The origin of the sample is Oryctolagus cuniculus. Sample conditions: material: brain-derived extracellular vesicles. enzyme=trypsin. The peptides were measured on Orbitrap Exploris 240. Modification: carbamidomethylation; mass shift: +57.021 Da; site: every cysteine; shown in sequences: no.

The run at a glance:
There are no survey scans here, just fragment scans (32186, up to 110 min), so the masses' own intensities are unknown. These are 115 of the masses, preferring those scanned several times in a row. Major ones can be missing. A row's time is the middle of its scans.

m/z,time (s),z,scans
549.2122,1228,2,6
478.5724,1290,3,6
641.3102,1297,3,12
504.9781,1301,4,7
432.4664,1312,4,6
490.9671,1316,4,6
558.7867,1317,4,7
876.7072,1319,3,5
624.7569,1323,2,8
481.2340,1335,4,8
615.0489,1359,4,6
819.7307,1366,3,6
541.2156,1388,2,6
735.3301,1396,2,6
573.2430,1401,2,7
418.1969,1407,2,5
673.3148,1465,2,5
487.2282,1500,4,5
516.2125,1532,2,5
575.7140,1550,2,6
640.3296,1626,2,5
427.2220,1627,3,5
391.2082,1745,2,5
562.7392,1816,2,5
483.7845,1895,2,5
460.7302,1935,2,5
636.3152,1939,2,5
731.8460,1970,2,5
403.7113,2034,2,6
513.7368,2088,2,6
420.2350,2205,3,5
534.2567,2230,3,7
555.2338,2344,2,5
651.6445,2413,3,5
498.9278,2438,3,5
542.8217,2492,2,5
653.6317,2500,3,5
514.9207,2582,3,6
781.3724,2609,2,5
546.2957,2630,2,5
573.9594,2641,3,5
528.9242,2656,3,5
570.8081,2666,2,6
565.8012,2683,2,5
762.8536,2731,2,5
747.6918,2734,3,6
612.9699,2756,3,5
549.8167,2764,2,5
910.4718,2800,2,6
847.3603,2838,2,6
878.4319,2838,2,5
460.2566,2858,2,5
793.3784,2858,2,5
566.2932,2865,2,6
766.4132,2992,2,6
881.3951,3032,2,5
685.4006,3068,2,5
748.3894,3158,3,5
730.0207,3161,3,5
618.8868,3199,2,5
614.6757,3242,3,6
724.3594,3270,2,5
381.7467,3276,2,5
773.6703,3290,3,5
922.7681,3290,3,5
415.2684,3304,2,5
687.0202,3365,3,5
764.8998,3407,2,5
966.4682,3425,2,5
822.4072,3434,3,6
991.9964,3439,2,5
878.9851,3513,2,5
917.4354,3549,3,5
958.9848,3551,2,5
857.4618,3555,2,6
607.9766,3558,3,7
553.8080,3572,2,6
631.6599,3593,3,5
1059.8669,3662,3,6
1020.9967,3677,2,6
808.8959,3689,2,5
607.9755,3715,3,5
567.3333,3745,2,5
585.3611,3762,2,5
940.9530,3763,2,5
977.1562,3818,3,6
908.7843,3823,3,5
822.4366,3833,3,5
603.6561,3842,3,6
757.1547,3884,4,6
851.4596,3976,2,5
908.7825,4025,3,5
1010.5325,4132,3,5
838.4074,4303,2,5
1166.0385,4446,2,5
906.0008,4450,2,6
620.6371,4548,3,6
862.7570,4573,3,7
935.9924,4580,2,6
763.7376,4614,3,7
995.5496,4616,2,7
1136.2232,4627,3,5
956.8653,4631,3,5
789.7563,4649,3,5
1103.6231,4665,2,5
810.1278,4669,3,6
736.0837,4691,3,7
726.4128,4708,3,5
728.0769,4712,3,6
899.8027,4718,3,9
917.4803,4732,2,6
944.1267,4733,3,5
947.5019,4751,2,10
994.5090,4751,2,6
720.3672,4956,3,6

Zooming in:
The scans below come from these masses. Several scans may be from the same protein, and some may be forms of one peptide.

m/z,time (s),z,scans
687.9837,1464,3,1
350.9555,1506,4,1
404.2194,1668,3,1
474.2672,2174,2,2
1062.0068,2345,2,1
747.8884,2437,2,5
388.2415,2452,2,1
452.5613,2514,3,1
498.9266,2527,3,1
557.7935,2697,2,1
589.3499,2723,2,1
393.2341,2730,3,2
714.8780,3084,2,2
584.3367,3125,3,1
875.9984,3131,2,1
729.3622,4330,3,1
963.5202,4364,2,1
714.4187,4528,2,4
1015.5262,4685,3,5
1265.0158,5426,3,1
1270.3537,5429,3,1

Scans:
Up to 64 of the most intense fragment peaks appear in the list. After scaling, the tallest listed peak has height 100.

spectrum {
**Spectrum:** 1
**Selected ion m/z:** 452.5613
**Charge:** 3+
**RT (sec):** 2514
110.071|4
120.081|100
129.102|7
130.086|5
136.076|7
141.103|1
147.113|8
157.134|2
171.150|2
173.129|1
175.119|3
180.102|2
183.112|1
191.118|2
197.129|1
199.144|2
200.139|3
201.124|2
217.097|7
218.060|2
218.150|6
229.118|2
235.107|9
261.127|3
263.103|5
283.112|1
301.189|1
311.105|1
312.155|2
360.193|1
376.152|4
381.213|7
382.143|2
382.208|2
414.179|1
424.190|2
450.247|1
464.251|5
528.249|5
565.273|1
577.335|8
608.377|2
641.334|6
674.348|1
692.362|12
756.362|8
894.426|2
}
Match: NLPHSLEDFQR
How sure: 90%
Other contenders: none found
Protein: 3-hydroxyacyl-CoA dehydrogenase type-2 (HSD17B10, G1TES6)
Explained peaks: 120.081 F immonium; 235.107 internal DF-CO; 263.103 internal DF; 110.071 H immonium; 175.119 y1; 200.139 a2; 201.124 internal SL; 894.426 y7; 450.247 y3; 173.129 internal SL-CO; 565.273 y4; 183.112 internal SL-H2O

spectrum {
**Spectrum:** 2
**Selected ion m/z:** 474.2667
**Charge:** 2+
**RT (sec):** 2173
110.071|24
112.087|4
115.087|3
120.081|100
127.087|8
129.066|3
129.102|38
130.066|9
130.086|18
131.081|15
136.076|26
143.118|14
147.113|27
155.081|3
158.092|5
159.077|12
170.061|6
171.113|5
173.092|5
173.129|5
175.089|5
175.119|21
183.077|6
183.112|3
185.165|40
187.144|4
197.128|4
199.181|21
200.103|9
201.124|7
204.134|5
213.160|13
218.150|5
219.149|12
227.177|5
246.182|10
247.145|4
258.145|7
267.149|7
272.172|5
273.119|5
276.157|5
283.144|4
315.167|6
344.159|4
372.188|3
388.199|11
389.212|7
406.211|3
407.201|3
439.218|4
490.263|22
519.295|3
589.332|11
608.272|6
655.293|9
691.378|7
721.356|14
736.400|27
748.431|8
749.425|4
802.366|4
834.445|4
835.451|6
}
Match: IILSNMEK
How sure: 99%
Other contenders: none found
Protein: Inositol monophosphatase 1 (IMPA1, G1T7L5)
Explained peaks: 129.102 y1-H2O; 147.113 y1; 199.181 a2; 130.086 y1-NH3; 721.356 y6; 258.145 y2-H2O; 608.272 y5; 227.177 b2; 276.157 y2; 834.445 y7; 407.201 y3

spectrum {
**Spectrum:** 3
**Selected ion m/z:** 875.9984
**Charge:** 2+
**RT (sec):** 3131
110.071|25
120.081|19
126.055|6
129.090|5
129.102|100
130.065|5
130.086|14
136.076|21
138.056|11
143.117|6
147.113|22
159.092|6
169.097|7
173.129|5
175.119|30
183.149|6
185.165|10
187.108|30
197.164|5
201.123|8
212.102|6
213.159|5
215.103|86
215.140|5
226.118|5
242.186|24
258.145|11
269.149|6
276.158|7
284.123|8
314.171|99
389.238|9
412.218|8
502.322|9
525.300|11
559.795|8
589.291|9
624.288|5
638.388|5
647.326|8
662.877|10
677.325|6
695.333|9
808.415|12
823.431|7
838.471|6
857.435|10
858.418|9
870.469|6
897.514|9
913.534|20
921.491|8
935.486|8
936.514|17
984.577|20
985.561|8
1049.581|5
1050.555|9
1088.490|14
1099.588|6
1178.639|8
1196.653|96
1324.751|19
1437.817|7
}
Match: DVVIKPDAPNSLLLEK
How sure: 99%
Other contenders: none found
Protein: Geranylgeranyl transferase type-2 subunit beta (RABGGTB, A0A5F9C4F9)
Explained peaks: 129.102 y1-H2O; 314.171 b3; 1196.653 y11; 215.103 b2; 187.108 a2; 242.186 internal IK; 147.113 y1; 984.577 y9; 913.534 y8; 1324.751 y12; 130.086 y1-NH3; 258.145 y2-H2O; 525.300 internal PNSLL; 185.165 internal VI-CO; 662.877 y12(2+); 502.322 y4; 389.238 y3; 201.123 internal SL; 412.218 internal KPDA; 1178.639 y11-H2O; 559.795 b11-H2O(2+); 284.123 internal PDA; 169.097 internal AP; 276.158 y2; 1437.817 y13; 212.102 internal PN; 838.471 b8; 1099.588 y10; 1049.581 b10; 213.159 internal VI; 638.388 internal PNSLLL; 173.129 internal SL-CO

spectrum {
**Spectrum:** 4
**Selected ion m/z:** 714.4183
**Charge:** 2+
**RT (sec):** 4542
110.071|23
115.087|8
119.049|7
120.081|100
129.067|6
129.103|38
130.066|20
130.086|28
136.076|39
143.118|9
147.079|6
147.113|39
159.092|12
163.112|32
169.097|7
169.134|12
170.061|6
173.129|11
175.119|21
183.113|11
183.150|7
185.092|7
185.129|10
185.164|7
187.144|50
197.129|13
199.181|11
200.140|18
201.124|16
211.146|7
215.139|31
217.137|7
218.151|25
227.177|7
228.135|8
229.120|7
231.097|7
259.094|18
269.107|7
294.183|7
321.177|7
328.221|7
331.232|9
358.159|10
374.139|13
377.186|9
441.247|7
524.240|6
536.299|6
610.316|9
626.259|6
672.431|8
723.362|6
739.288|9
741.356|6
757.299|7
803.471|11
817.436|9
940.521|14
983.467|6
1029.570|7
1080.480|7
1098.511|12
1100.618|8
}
Match: TLLALVNYVFFK
How sure: 99%
Other contenders: none found
Protein: Alpha-1-antiproteinase F (P23035)
Explained peaks: 120.081 F immonium; 187.144 a2; 147.113 y1; 136.076 Y immonium; 129.103 y1-H2O; 215.139 b2; 130.086 y1-NH3; 197.129 b2-H2O; 817.436 y6; 1100.618 y9; 441.247 y3; 294.183 y2; 328.221 b3; 1029.570 y8

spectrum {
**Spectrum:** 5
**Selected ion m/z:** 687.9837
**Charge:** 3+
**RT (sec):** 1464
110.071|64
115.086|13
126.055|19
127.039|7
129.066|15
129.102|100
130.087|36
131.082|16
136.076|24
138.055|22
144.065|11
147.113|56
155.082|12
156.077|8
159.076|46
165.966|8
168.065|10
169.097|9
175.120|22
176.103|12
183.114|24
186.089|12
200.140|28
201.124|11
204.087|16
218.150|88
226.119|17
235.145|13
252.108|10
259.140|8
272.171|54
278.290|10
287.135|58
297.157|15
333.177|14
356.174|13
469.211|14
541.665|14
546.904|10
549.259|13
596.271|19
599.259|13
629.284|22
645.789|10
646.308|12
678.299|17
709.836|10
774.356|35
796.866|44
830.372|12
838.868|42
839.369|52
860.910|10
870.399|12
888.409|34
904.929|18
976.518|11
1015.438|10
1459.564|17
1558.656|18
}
Match: TGQVEEQVNRDQESEDAK
How sure: 99%
Other contenders: none found
Protein: Reticulon (RTN3, G1TII2)
Explained peaks: 129.102 y1-H2O; 218.150 y2; 287.135 b3; 147.113 y1; 839.369 y14(2+) iso1; 159.076 b2; 838.868 y14(2+); 130.087 y1-NH3; 774.356 y13(2+); 888.409 y15(2+); 200.140 y2-H2O; 596.271 y10(2+); 678.299 y6; 131.082 a2; 333.177 y3; 549.259 y5; 830.372 y14-NH3(2+); 201.124 y2-NH3; 709.836 y12(2+); 645.789 y11(2+); 259.140 a3

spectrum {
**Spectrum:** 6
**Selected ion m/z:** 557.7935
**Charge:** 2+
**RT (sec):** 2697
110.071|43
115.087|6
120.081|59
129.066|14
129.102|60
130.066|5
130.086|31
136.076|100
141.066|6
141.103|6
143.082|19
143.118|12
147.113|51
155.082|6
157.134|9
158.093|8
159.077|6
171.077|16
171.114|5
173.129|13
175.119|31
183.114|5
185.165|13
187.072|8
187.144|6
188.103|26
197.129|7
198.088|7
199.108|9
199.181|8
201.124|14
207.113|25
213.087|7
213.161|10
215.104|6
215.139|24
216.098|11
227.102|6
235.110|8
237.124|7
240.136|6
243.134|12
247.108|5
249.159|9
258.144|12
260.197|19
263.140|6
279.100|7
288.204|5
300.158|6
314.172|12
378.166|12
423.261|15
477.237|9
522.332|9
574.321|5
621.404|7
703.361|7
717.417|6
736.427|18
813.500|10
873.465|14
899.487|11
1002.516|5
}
Match: NTYDVVYLK
How sure: 99%
Other contenders: none found
Protein: Disks large homolog 4 (DLG4, A0A5F9DPV2)
Explained peaks: 136.076 Y immonium; 129.102 y1-H2O; 147.113 y1; 130.086 y1-NH3; 188.103 a2; 260.197 y2; 736.427 y6; 423.261 y3; 314.172 internal DVV; 378.166 internal YDV; 899.487 y7; 216.098 b2; 522.332 y4; 477.237 internal YDVV; 198.088 b2-H2O; 621.404 y5

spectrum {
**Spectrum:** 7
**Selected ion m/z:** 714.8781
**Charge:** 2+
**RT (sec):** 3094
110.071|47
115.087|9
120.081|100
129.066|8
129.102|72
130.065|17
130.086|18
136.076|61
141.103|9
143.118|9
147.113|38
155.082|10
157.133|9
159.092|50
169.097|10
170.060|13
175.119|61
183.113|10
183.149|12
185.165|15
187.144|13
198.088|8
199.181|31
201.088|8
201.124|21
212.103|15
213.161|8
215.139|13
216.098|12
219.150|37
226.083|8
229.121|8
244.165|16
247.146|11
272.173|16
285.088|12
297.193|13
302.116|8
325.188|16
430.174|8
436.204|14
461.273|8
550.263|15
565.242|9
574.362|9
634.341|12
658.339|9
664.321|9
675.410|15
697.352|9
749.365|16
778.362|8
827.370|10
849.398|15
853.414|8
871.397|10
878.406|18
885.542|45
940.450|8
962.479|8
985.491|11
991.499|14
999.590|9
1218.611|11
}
Match: WDQNPLTLQSVK
How sure: 99%
Other contenders: none found
Protein: Phosphoglucomutase 2 (PGM2, G1T616)
Explained peaks: 129.102 y1-H2O; 159.092 W immonium; 885.542 y8; 147.113 y1; 130.086 y1-NH3; 675.410 y6; 574.362 y5; 999.590 y9; 302.116 b2; 461.273 y4; 430.174 b3

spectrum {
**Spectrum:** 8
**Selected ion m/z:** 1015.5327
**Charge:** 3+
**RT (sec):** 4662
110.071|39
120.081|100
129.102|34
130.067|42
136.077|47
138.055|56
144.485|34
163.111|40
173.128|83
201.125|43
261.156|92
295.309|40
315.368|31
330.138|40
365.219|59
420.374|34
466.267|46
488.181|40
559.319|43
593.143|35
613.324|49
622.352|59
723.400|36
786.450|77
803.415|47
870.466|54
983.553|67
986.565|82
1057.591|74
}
Match: no confident match
A peptide near this m/z would explain some peaks: TVPPAVTGVTFLSGGQSEEEASINLNAINK, charge 3, m/z 1015.19; its peaks: 201.125 b2; 261.156 y2; 466.267 b5; 559.319 y5; 723.400 b8; 786.450 y7; 986.565 y9

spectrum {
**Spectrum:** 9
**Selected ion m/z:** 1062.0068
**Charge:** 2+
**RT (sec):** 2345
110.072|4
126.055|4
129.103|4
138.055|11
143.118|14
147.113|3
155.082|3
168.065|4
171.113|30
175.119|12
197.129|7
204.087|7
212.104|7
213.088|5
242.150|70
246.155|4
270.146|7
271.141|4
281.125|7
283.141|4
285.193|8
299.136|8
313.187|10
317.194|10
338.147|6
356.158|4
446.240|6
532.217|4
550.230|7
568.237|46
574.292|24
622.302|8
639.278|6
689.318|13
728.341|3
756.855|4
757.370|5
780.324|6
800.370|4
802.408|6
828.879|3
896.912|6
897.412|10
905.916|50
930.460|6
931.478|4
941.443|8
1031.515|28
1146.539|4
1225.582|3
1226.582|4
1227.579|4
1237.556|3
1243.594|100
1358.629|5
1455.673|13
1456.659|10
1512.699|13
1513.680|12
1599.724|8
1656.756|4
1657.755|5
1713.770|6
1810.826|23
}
Match: AVAAPGGSGPDPDTQLDQEAAR
How sure: 99%
Other contenders: none found
Protein: Phosphoglucomutase 2 (PGM2, G1T616)
Explained peaks: 1243.594 y11; 242.150 b3; 905.916 y18(2+); 171.113 b2; 1031.515 y9; 574.292 y5; 1810.826 y18; 143.118 a2; 689.318 y6; 1512.699 y14; 1455.673 y13; 175.119 y1; 317.194 y3; 897.412 y18-NH3(2+); 313.187 b4; 941.443 y19(2+); 285.193 a4; 299.136 internal PGGS; 1599.724 y15; 622.302 y11(2+); 212.104 internal PGG; 1713.770 y17; 896.912 y18-H2O(2+); 802.408 y7; 446.240 y4; 930.460 y8; 213.088 internal PD; 1358.629 y12; 1657.755 y16 iso1; 756.855 y14(2+); 246.155 y2; 356.158 internal PGGSG; 1656.756 y16; 1227.579 y11-NH3 iso1; 1226.582 y11-NH3; 1146.539 y10; 800.370 y15(2+); 283.141 internal APGG; 1225.582 y11-H2O; 728.341 y13(2+); 828.879 y16(2+); 155.082 internal PG

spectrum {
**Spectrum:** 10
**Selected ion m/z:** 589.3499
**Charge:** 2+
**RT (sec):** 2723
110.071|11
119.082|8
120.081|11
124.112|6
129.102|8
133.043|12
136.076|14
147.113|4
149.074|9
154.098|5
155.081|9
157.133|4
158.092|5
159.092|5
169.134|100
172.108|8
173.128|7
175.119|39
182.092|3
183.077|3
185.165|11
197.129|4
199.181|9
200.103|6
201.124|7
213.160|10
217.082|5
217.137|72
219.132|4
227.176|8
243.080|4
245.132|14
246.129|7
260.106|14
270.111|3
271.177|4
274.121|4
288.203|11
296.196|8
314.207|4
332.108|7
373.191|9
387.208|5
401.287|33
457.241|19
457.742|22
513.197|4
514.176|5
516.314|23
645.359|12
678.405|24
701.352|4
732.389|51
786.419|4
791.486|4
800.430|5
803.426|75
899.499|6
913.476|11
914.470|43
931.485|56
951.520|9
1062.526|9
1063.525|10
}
Match: LLCIPVHGIR
How sure: 90%
Other contenders: none found
Protein: Inositol monophosphatase 1 (IMPA1, G1T7L5)
Explained peaks: 175.119 y1; 678.405 y6; 133.043 C(cam) immonium; 110.071 H immonium; 288.203 y2; 199.181 a2; 951.520 y8; 227.176 b2; 387.208 b3; 158.092 y1-NH3; 271.177 y2-NH3; 791.486 y7
Probable second peptide in the scan: LMQASEDLLR, charge 2, m/z 588.31; its peaks: 245.132 b2; 373.191 b3; 401.287 y3; 516.314 y4; 645.359 y5; 732.389 y6; 803.426 y7; 931.485 y8; 1062.526 y9

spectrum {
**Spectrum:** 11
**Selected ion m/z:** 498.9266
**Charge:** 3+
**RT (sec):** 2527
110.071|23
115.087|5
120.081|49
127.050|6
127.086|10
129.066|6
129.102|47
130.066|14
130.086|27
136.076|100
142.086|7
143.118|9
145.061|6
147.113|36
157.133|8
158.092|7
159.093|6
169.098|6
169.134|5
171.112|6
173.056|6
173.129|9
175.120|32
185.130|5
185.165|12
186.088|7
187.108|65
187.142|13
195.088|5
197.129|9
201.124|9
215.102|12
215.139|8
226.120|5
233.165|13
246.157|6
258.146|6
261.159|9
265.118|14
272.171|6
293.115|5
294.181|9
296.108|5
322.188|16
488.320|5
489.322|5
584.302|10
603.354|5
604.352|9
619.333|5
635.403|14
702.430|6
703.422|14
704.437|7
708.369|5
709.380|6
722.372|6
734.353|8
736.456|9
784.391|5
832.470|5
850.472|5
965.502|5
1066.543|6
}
Match: DVITTDKEEVAFK
How sure: 99%
Other contenders: none found
Protein: Malate dehydrogenase (MDH1, G1SQG5)
Explained peaks: 187.108 a2; 120.081 F immonium; 129.102 y1-H2O; 147.113 y1; 130.086 y1-NH3; 215.102 b2; 584.302 y10(2+); 294.181 y2; 1066.543 y9; 722.372 y6; 850.472 y7; 965.502 y8

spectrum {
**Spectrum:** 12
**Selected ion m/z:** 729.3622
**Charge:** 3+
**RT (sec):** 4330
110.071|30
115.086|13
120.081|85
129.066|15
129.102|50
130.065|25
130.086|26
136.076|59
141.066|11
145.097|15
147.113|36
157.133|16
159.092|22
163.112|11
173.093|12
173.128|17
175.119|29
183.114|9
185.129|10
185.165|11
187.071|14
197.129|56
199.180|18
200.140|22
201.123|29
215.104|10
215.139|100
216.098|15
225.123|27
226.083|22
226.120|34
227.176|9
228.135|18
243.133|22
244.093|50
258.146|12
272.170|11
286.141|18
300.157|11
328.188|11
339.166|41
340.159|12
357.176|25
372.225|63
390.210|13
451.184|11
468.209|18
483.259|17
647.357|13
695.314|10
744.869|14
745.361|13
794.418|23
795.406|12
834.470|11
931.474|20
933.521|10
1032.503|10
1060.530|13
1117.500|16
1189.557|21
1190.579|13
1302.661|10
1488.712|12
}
Match: ELNELVDAIEEHFFQPQK
How sure: 99%
Other contenders: none found
Protein: Phosphoglucomutase 2 (PGM2, G1T616)
Explained peaks: 215.139 a2; 120.081 F immonium; 372.225 y3; 244.093 internal NE; 129.102 y1-H2O; 339.166 b3-H2O; 147.113 y1; 226.120 internal QP; 110.071 H immonium; 225.123 b2-H2O; 130.086 y1-NH3; 357.176 b3; 794.418 y6; 243.133 b2; 200.140 internal LN-CO; 226.083 internal NE-H2O; 1189.557 y9; 931.474 y7; 228.135 internal LN; 468.209 b4-H2O; 286.141 internal VDA; 483.259 y4-NH3; 157.133 internal AI-CO; 216.098 internal NE-CO; 744.869 y12(2+); 187.071 internal DA; 1060.530 y8; 647.357 y5; 1488.712 y12; 258.146 y2-NH3; 300.157 internal DAI; 328.188 internal LVD; 185.129 internal AI; 215.104 internal VD; 1302.661 y10

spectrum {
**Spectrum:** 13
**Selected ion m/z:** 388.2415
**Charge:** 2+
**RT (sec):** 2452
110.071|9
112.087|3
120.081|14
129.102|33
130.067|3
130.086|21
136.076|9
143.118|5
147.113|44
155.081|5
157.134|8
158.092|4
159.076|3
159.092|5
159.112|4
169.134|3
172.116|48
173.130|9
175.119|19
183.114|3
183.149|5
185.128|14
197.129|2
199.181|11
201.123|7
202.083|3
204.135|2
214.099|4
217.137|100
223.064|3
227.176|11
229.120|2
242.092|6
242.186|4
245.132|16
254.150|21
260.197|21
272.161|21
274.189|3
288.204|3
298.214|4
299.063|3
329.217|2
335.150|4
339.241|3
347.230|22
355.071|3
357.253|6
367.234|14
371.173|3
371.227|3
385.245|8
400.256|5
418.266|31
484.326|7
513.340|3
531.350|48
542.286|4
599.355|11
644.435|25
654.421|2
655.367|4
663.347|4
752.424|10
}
Match: MLIASIK
How sure: 99%
Other contenders: none found
Protein: Inositol monophosphatase 1 (IMPA1, G1T7L5)
Explained peaks: 217.137 a2; 531.350 y5; 147.113 y1; 129.102 y1-H2O; 418.266 y4; 644.435 y6; 347.230 y3; 254.150 internal IAS-H2O; 130.086 y1-NH3; 272.161 internal IAS; 260.197 y2; 245.132 b2; 185.128 internal IA; 227.176 internal LI; 199.181 internal LI-CO; 385.245 internal LIAS; 157.134 internal IA-CO; 201.123 y4-NH3(2+); 400.256 y4-H2O; 298.214 internal LIA; 242.186 y2-H2O; 159.076 internal AS; 513.340 y5-H2O; 329.217 y3-H2O

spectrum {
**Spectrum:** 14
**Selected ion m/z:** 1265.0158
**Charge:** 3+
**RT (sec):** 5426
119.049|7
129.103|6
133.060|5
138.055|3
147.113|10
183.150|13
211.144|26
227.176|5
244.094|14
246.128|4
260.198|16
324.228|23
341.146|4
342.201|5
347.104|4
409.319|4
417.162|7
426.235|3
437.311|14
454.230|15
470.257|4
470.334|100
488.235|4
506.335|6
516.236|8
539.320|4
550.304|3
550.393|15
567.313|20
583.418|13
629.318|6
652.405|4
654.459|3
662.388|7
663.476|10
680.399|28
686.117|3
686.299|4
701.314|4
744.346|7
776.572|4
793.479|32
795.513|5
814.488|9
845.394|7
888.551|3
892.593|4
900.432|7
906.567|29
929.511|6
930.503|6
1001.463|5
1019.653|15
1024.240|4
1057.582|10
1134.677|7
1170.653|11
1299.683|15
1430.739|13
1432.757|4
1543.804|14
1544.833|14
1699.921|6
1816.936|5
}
Match: DQPIILLLLDITPMMGVLDGVLMELQDCALPLLK picked at isotope +2
How sure: 99%
Other contenders: none found
Protein: Malate dehydrogenase (MDH1, G1SQG5)
Explained peaks: 470.334 y4; 793.479 b7; 906.567 b8; 680.399 b6; 211.144 internal PI; 324.228 internal PII; 567.313 b5; 260.198 y2; 550.393 internal PIILL; 454.230 b4; 1019.653 b9; 437.311 internal PIIL; 244.094 b2; 1430.739 y12; 583.418 y5; 183.150 internal PI-CO; 1170.653 y10; 663.476 internal PIILLL; 1057.582 y9; 147.113 y1; 814.488 y7; 662.388 b6-H2O; 1134.677 b10; 417.162 internal PMMG; 1699.921 y15; 929.511 y8; 129.103 y1-H2O; 629.318 internal PMMGVL; 342.201 internal LLD; 227.176 internal II; 347.104 internal DCA; 652.405 a6; 341.146 b3; 539.320 a5; 426.235 a4; 654.459 y6; 888.551 b8-H2O

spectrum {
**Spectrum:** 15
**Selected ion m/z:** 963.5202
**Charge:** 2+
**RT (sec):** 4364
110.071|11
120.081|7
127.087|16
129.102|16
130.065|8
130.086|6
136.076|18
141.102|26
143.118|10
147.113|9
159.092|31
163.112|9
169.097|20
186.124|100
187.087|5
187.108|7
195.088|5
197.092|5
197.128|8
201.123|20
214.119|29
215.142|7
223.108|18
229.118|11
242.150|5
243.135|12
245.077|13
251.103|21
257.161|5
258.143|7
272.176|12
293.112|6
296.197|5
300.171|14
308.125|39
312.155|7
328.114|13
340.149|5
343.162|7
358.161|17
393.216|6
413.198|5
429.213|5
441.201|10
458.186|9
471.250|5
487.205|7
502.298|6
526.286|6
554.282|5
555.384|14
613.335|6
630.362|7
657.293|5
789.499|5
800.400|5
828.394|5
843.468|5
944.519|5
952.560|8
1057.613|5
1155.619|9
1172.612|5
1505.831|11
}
Match: SYGIPDDLLYSFPVVIK
How sure: 85%
Other contenders: something unlisted (15%)
Protein: Malate dehydrogenase (MDH1, G1SQG5)
Explained peaks: 308.125 b3; 251.103 b2; 136.076 Y immonium; 223.108 a2; 129.102 y1-H2O; 555.384 y5; 328.114 internal PDD; 1505.831 y13; 441.201 internal IPDD; 147.113 y1; 952.560 y8; 120.081 F immonium; 130.086 y1-NH3; 789.499 y7; 296.197 internal PVV; 554.282 internal PDDLL

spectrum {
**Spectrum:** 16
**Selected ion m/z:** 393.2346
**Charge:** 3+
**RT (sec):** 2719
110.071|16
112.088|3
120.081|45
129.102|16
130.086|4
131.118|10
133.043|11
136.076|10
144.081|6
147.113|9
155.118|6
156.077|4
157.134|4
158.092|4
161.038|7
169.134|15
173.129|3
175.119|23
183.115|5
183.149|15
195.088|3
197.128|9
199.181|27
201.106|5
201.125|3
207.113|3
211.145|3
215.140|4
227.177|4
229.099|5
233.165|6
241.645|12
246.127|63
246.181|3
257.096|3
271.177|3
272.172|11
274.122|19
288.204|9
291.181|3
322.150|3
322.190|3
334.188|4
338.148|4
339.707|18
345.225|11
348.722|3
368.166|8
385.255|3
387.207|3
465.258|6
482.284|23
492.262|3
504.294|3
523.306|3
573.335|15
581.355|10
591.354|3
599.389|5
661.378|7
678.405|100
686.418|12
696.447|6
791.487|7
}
Same neutral mass as scan 10, at another charge and at about the same time. Recurring here: that scan's b2, b3, y1, y2, y6 and y7.
Match: LLCIPVHGIR
How sure: 99%
Other contenders: none found
Protein: Inositol monophosphatase 1 (IMPA1, G1T7L5)
Explained peaks: 678.405 y6; 246.127 internal LC-CO; 199.181 a2; 482.284 y4; 175.119 y1; 274.122 internal LC; 339.707 y6(2+); 110.071 H immonium; 183.149 internal IP-CO; 169.134 internal PV-CO; 241.645 y4(2+); 133.043 C(cam) immonium; 345.225 y3; 581.355 y5; 288.204 y2; 197.128 internal PV; 661.378 y6-NH3; 791.487 y7; 465.258 y4-NH3; 158.092 y1-NH3; 334.188 internal PVH; 227.177 b2; 211.145 internal IP; 504.294 internal PVHGI; 291.181 y5(2+); 271.177 y2-NH3; 195.088 internal HG; 387.207 b3; 112.088 R-NH3 immonium

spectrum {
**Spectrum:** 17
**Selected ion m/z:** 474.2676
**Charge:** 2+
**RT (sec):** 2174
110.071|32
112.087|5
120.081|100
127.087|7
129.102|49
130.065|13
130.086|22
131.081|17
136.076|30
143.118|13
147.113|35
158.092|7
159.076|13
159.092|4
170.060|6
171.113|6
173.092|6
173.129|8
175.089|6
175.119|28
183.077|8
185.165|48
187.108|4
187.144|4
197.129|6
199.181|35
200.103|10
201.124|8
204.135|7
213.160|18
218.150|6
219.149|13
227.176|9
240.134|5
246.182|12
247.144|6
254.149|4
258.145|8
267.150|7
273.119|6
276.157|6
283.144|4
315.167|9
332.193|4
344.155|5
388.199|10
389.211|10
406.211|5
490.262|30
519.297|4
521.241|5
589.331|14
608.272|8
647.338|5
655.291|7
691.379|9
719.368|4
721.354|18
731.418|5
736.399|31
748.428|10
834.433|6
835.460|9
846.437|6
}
Same precursor as scan 2 and at about the same time. Recurring here: scan 2's b2, y1, y2, y5, y6 and y7.
Match: IILSNMEK
How sure: 99%
Other contenders: none found
Protein: Inositol monophosphatase 1 (IMPA1, G1T7L5)
Explained peaks: 129.102 y1-H2O; 199.181 a2; 147.113 y1; 130.086 y1-NH3; 721.354 y6; 227.176 b2; 258.145 y2-H2O; 608.272 y5; 276.157 y2; 834.433 y7; 521.241 y4

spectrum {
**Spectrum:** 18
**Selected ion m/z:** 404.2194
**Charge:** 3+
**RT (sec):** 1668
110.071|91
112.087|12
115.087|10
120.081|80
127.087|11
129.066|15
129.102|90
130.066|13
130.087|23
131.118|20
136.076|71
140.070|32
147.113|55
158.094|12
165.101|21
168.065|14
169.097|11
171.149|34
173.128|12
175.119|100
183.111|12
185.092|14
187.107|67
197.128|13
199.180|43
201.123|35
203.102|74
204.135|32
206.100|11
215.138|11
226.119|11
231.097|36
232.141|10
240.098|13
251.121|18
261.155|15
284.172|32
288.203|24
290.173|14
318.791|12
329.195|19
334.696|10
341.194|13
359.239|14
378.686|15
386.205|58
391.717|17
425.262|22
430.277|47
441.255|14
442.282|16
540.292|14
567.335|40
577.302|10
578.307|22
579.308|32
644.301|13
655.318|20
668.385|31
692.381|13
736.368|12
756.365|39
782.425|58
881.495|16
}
Match: TEVVNTHALAR
How sure: 90%
Other contenders: none found
Protein: Reticulon (RTN3, G1TII2)
Explained peaks: 175.119 y1; 110.071 H immonium; 203.102 a2; 782.425 y7; 430.277 y4; 567.335 y5; 231.097 b2; 284.172 y5(2+); 668.385 y6; 391.717 y7(2+); 881.495 y8; 359.239 y3; 441.255 y8(2+); 158.094 y1-NH3; 112.087 R-NH3 immonium; 334.696 y6(2+)
Probable second peptide in the scan: LQDVTDDHIR, charge 3, m/z 404.54; its peaks: 288.203 y2; 425.262 y3; 540.292 y4; 655.318 y5; 756.365 y6

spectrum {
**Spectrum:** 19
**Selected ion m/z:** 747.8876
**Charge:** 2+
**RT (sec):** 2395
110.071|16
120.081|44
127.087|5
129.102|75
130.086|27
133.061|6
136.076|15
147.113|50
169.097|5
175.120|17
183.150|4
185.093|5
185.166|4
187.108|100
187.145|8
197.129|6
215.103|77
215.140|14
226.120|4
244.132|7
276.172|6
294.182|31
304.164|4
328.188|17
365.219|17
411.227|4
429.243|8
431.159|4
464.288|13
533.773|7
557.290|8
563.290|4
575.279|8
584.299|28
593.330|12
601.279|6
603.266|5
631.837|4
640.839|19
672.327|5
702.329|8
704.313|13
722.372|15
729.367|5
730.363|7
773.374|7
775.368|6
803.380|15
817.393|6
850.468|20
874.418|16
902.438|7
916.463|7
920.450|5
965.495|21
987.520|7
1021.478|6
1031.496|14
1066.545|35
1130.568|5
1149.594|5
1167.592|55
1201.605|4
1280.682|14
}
Same neutral mass as scan 11, in a different charge state, but 2 min earlier. Recurring here: scan 11's b2, y1, y2, y6, y7, y8, y9 and y10(2+).
Match: DVITTDKEEVAFK
How sure: 99%
Other contenders: none found
Protein: Malate dehydrogenase (MDH1, G1SQG5)
Explained peaks: 187.108 a2; 215.103 b2; 129.102 y1-H2O; 1167.592 y10; 147.113 y1; 120.081 F immonium; 1066.545 y9; 294.182 y2; 584.299 y10(2+); 130.086 y1-NH3; 965.495 y8; 850.468 y7; 640.839 y11(2+); 328.188 b3; 365.219 y3; 722.372 y6; 1031.496 b9; 215.140 internal IT; 1280.682 y11; 464.288 y4; 593.330 y5; 187.145 internal IT-CO; 244.132 internal DK; 533.773 y9(2+); 197.129 internal IT-H2O; 276.172 y2-H2O; 1130.568 b10; 411.227 b4-H2O; 1201.605 b11; 631.837 y11-H2O(2+)

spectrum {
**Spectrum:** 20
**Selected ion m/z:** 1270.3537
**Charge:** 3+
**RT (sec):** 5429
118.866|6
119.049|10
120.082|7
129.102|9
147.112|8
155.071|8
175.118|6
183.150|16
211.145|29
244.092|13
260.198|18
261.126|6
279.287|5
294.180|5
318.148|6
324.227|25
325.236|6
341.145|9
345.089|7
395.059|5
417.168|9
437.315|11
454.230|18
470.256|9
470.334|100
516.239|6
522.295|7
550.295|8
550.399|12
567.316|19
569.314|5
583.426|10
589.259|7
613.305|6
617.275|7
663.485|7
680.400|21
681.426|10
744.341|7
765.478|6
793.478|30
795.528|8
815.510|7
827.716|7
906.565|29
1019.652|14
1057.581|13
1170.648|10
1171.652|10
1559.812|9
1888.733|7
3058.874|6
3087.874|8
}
Match: DQPIILLLLDITPMMGVLDGVLM[Oxidation]ELQDCALPLLK picked at isotope +2
How sure: 80%
Other contenders: something unlisted (20%)
Protein: Malate dehydrogenase (MDH1, G1SQG5), if the peptide is right
Explained peaks: 470.334 y4; 793.478 b7; 906.565 b8; 211.145 internal PI; 324.227 internal PII; 680.400 b6; 567.316 b5; 260.198 y2; 454.230 b4; 183.150 internal PI-CO; 1019.652 b9; 1057.581 y9; 244.092 b2; 550.399 internal PIILL; 437.315 internal PIIL; 1171.652 y10 iso1; 583.426 y5; 1170.648 y10; 1559.812 y13; 341.145 b3; 129.102 y1-H2O; 147.112 y1; 550.295 b5-NH3; 663.485 internal PIILLL; 261.126 internal LM[Oxidation]

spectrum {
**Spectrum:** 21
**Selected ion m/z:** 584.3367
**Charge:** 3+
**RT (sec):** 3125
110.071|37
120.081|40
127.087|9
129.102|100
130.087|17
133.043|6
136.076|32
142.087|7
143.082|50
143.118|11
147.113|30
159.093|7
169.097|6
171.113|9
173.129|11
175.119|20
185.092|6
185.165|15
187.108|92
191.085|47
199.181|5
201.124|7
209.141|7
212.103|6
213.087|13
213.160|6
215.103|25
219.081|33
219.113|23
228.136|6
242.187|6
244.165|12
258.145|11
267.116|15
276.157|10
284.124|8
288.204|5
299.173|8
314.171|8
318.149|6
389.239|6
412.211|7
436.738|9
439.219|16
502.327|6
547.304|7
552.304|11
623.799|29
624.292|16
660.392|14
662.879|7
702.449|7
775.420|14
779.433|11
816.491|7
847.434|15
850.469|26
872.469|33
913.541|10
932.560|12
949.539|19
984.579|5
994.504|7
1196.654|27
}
Same neutral mass as scan 3, at another charge and at about the same time. The peaks in common include that scan's y1, y2, y3, y4, y8, y9, y11 and y12(2+).
Match: DVVIKPDAPNSLLLEK
How sure: 99%
Other contenders: none found
Protein: Geranylgeranyl transferase type-2 subunit beta (RABGGTB, A0A5F9C4F9)
Explained peaks: 129.102 y1-H2O; 187.108 a2; 147.113 y1; 1196.654 y11; 215.103 b2; 130.087 y1-NH3; 258.145 y2-H2O; 276.157 y2; 913.541 y8; 284.124 internal PDA; 314.171 b3; 816.491 y7; 662.879 y12(2+); 702.449 y6; 502.327 y4; 389.239 y3; 984.579 y9

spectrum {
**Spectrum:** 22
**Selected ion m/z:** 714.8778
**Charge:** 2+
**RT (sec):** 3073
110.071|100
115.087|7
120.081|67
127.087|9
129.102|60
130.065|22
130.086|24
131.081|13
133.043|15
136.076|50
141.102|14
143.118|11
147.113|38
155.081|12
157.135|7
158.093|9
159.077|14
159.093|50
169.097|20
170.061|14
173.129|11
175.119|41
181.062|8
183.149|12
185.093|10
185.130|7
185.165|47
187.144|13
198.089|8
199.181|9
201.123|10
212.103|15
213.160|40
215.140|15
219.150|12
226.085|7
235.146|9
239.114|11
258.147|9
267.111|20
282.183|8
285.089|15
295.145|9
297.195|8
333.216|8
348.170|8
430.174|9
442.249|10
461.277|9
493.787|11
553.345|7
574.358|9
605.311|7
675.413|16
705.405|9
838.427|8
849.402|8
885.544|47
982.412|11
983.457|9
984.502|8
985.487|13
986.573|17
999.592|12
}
Same precursor as scan 7 and at about the same time. The peaks in common include that scan's b3, y1, y4, y5, y6, y8 and y9.
Match: WDQNPLTLQSVK
How sure: 99%
Other contenders: none found
Protein: Phosphoglucomutase 2 (PGM2, G1T616)
Explained peaks: 129.102 y1-H2O; 159.093 W immonium; 885.544 y8; 147.113 y1; 130.086 y1-NH3; 675.413 y6; 999.592 y9; 461.277 y4; 574.358 y5; 430.174 b3; 333.216 y3

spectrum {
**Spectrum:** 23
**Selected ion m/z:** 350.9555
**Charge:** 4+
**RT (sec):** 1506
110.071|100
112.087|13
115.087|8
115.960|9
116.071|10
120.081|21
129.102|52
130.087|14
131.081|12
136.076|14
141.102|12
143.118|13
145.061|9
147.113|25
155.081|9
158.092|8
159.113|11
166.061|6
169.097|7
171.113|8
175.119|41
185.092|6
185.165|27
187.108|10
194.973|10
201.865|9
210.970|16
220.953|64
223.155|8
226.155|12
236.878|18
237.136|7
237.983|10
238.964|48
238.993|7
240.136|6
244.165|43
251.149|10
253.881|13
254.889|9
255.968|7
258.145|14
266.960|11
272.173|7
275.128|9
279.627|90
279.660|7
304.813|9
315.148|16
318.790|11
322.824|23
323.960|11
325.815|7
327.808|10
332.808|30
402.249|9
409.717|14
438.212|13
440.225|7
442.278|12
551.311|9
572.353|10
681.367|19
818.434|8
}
Match: IVSGIIHHTQAPK
How sure: 90%
Other contenders: none found
Protein: Myotubularin-related protein 12 (MTMR12, G1T8E6)
Explained peaks: 110.071 H immonium; 129.102 y1-H2O; 244.165 y2; 185.165 a2; 147.113 y1; 681.367 y6; 409.717 y7(2+); 130.087 y1-NH3; 258.145 internal SGI; 438.212 internal HTQA; 226.155 y2-H2O; 551.311 y10(2+); 240.136 internal SGI-H2O

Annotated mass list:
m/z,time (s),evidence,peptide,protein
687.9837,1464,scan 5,TGQVEEQVNRDQESEDAK,RTN3
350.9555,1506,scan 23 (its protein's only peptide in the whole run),IVSGIIHHTQAPK,MTMR12 (rests on one peptide)
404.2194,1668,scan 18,TEVVNTHALAR,RTN3
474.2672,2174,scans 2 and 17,IILSNMEK,IMPA1
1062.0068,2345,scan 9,AVAAPGGSGPDPDTQLDQEAAR,PGM2
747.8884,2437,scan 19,DVITTDKEEVAFK,MDH1
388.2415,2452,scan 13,MLIASIK,IMPA1
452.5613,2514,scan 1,NLPHSLEDFQR,HSD17B10
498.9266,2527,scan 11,DVITTDKEEVAFK,MDH1
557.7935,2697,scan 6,NTYDVVYLK,DLG4
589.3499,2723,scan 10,LLCIPVHGIR,IMPA1
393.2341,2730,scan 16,LLCIPVHGIR,IMPA1
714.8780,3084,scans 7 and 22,WDQNPLTLQSVK,PGM2
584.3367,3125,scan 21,DVVIKPDAPNSLLLEK,RABGGTB
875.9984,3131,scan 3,DVVIKPDAPNSLLLEK,RABGGTB
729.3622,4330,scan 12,ELNELVDAIEEHFFQPQK,PGM2
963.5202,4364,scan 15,SYGIPDDLLYSFPVVIK,MDH1
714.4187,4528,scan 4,TLLALVNYVFFK,Alpha-1-antiproteinase F (P23035)
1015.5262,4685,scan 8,unknown,-
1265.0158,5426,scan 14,DQPIILLLLDITPMMGVLDGVLMELQDCALPLLK picked at isotope +2,MDH1
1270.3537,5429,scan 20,DQPIILLLLDITPMMGVLDGVLM[Oxidation]ELQDCALPLLK picked at isotope +2 (uncertain),"MDH1, if the peptide is right"

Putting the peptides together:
- Scans 2, 10, 13, 16 and 17: 3 peptides of Inositol monophosphatase 1 (IMPA1, G1T7L5). These scans cover residues 214-220 and 335-352 of its 438 residues.
- Scans 5 and 18: 2 peptides of Reticulon (RTN3, G1TII2). These scans cover residues 120-137 and 772-782 of its 977 residues.
- Scans 7, 9, 12 and 22: 3 peptides of Phosphoglucomutase 2 (PGM2, G1T616). These scans cover residues 144-165, 169-180 and 731-748 of its 756 residues.
- Scans 11, 14, 15 and 19: 3 peptides of Malate dehydrogenase (MDH1, G1SQG5). These scans cover residues 33-79 and 277-293 of its 334 residues. Scan 20 may belong here too.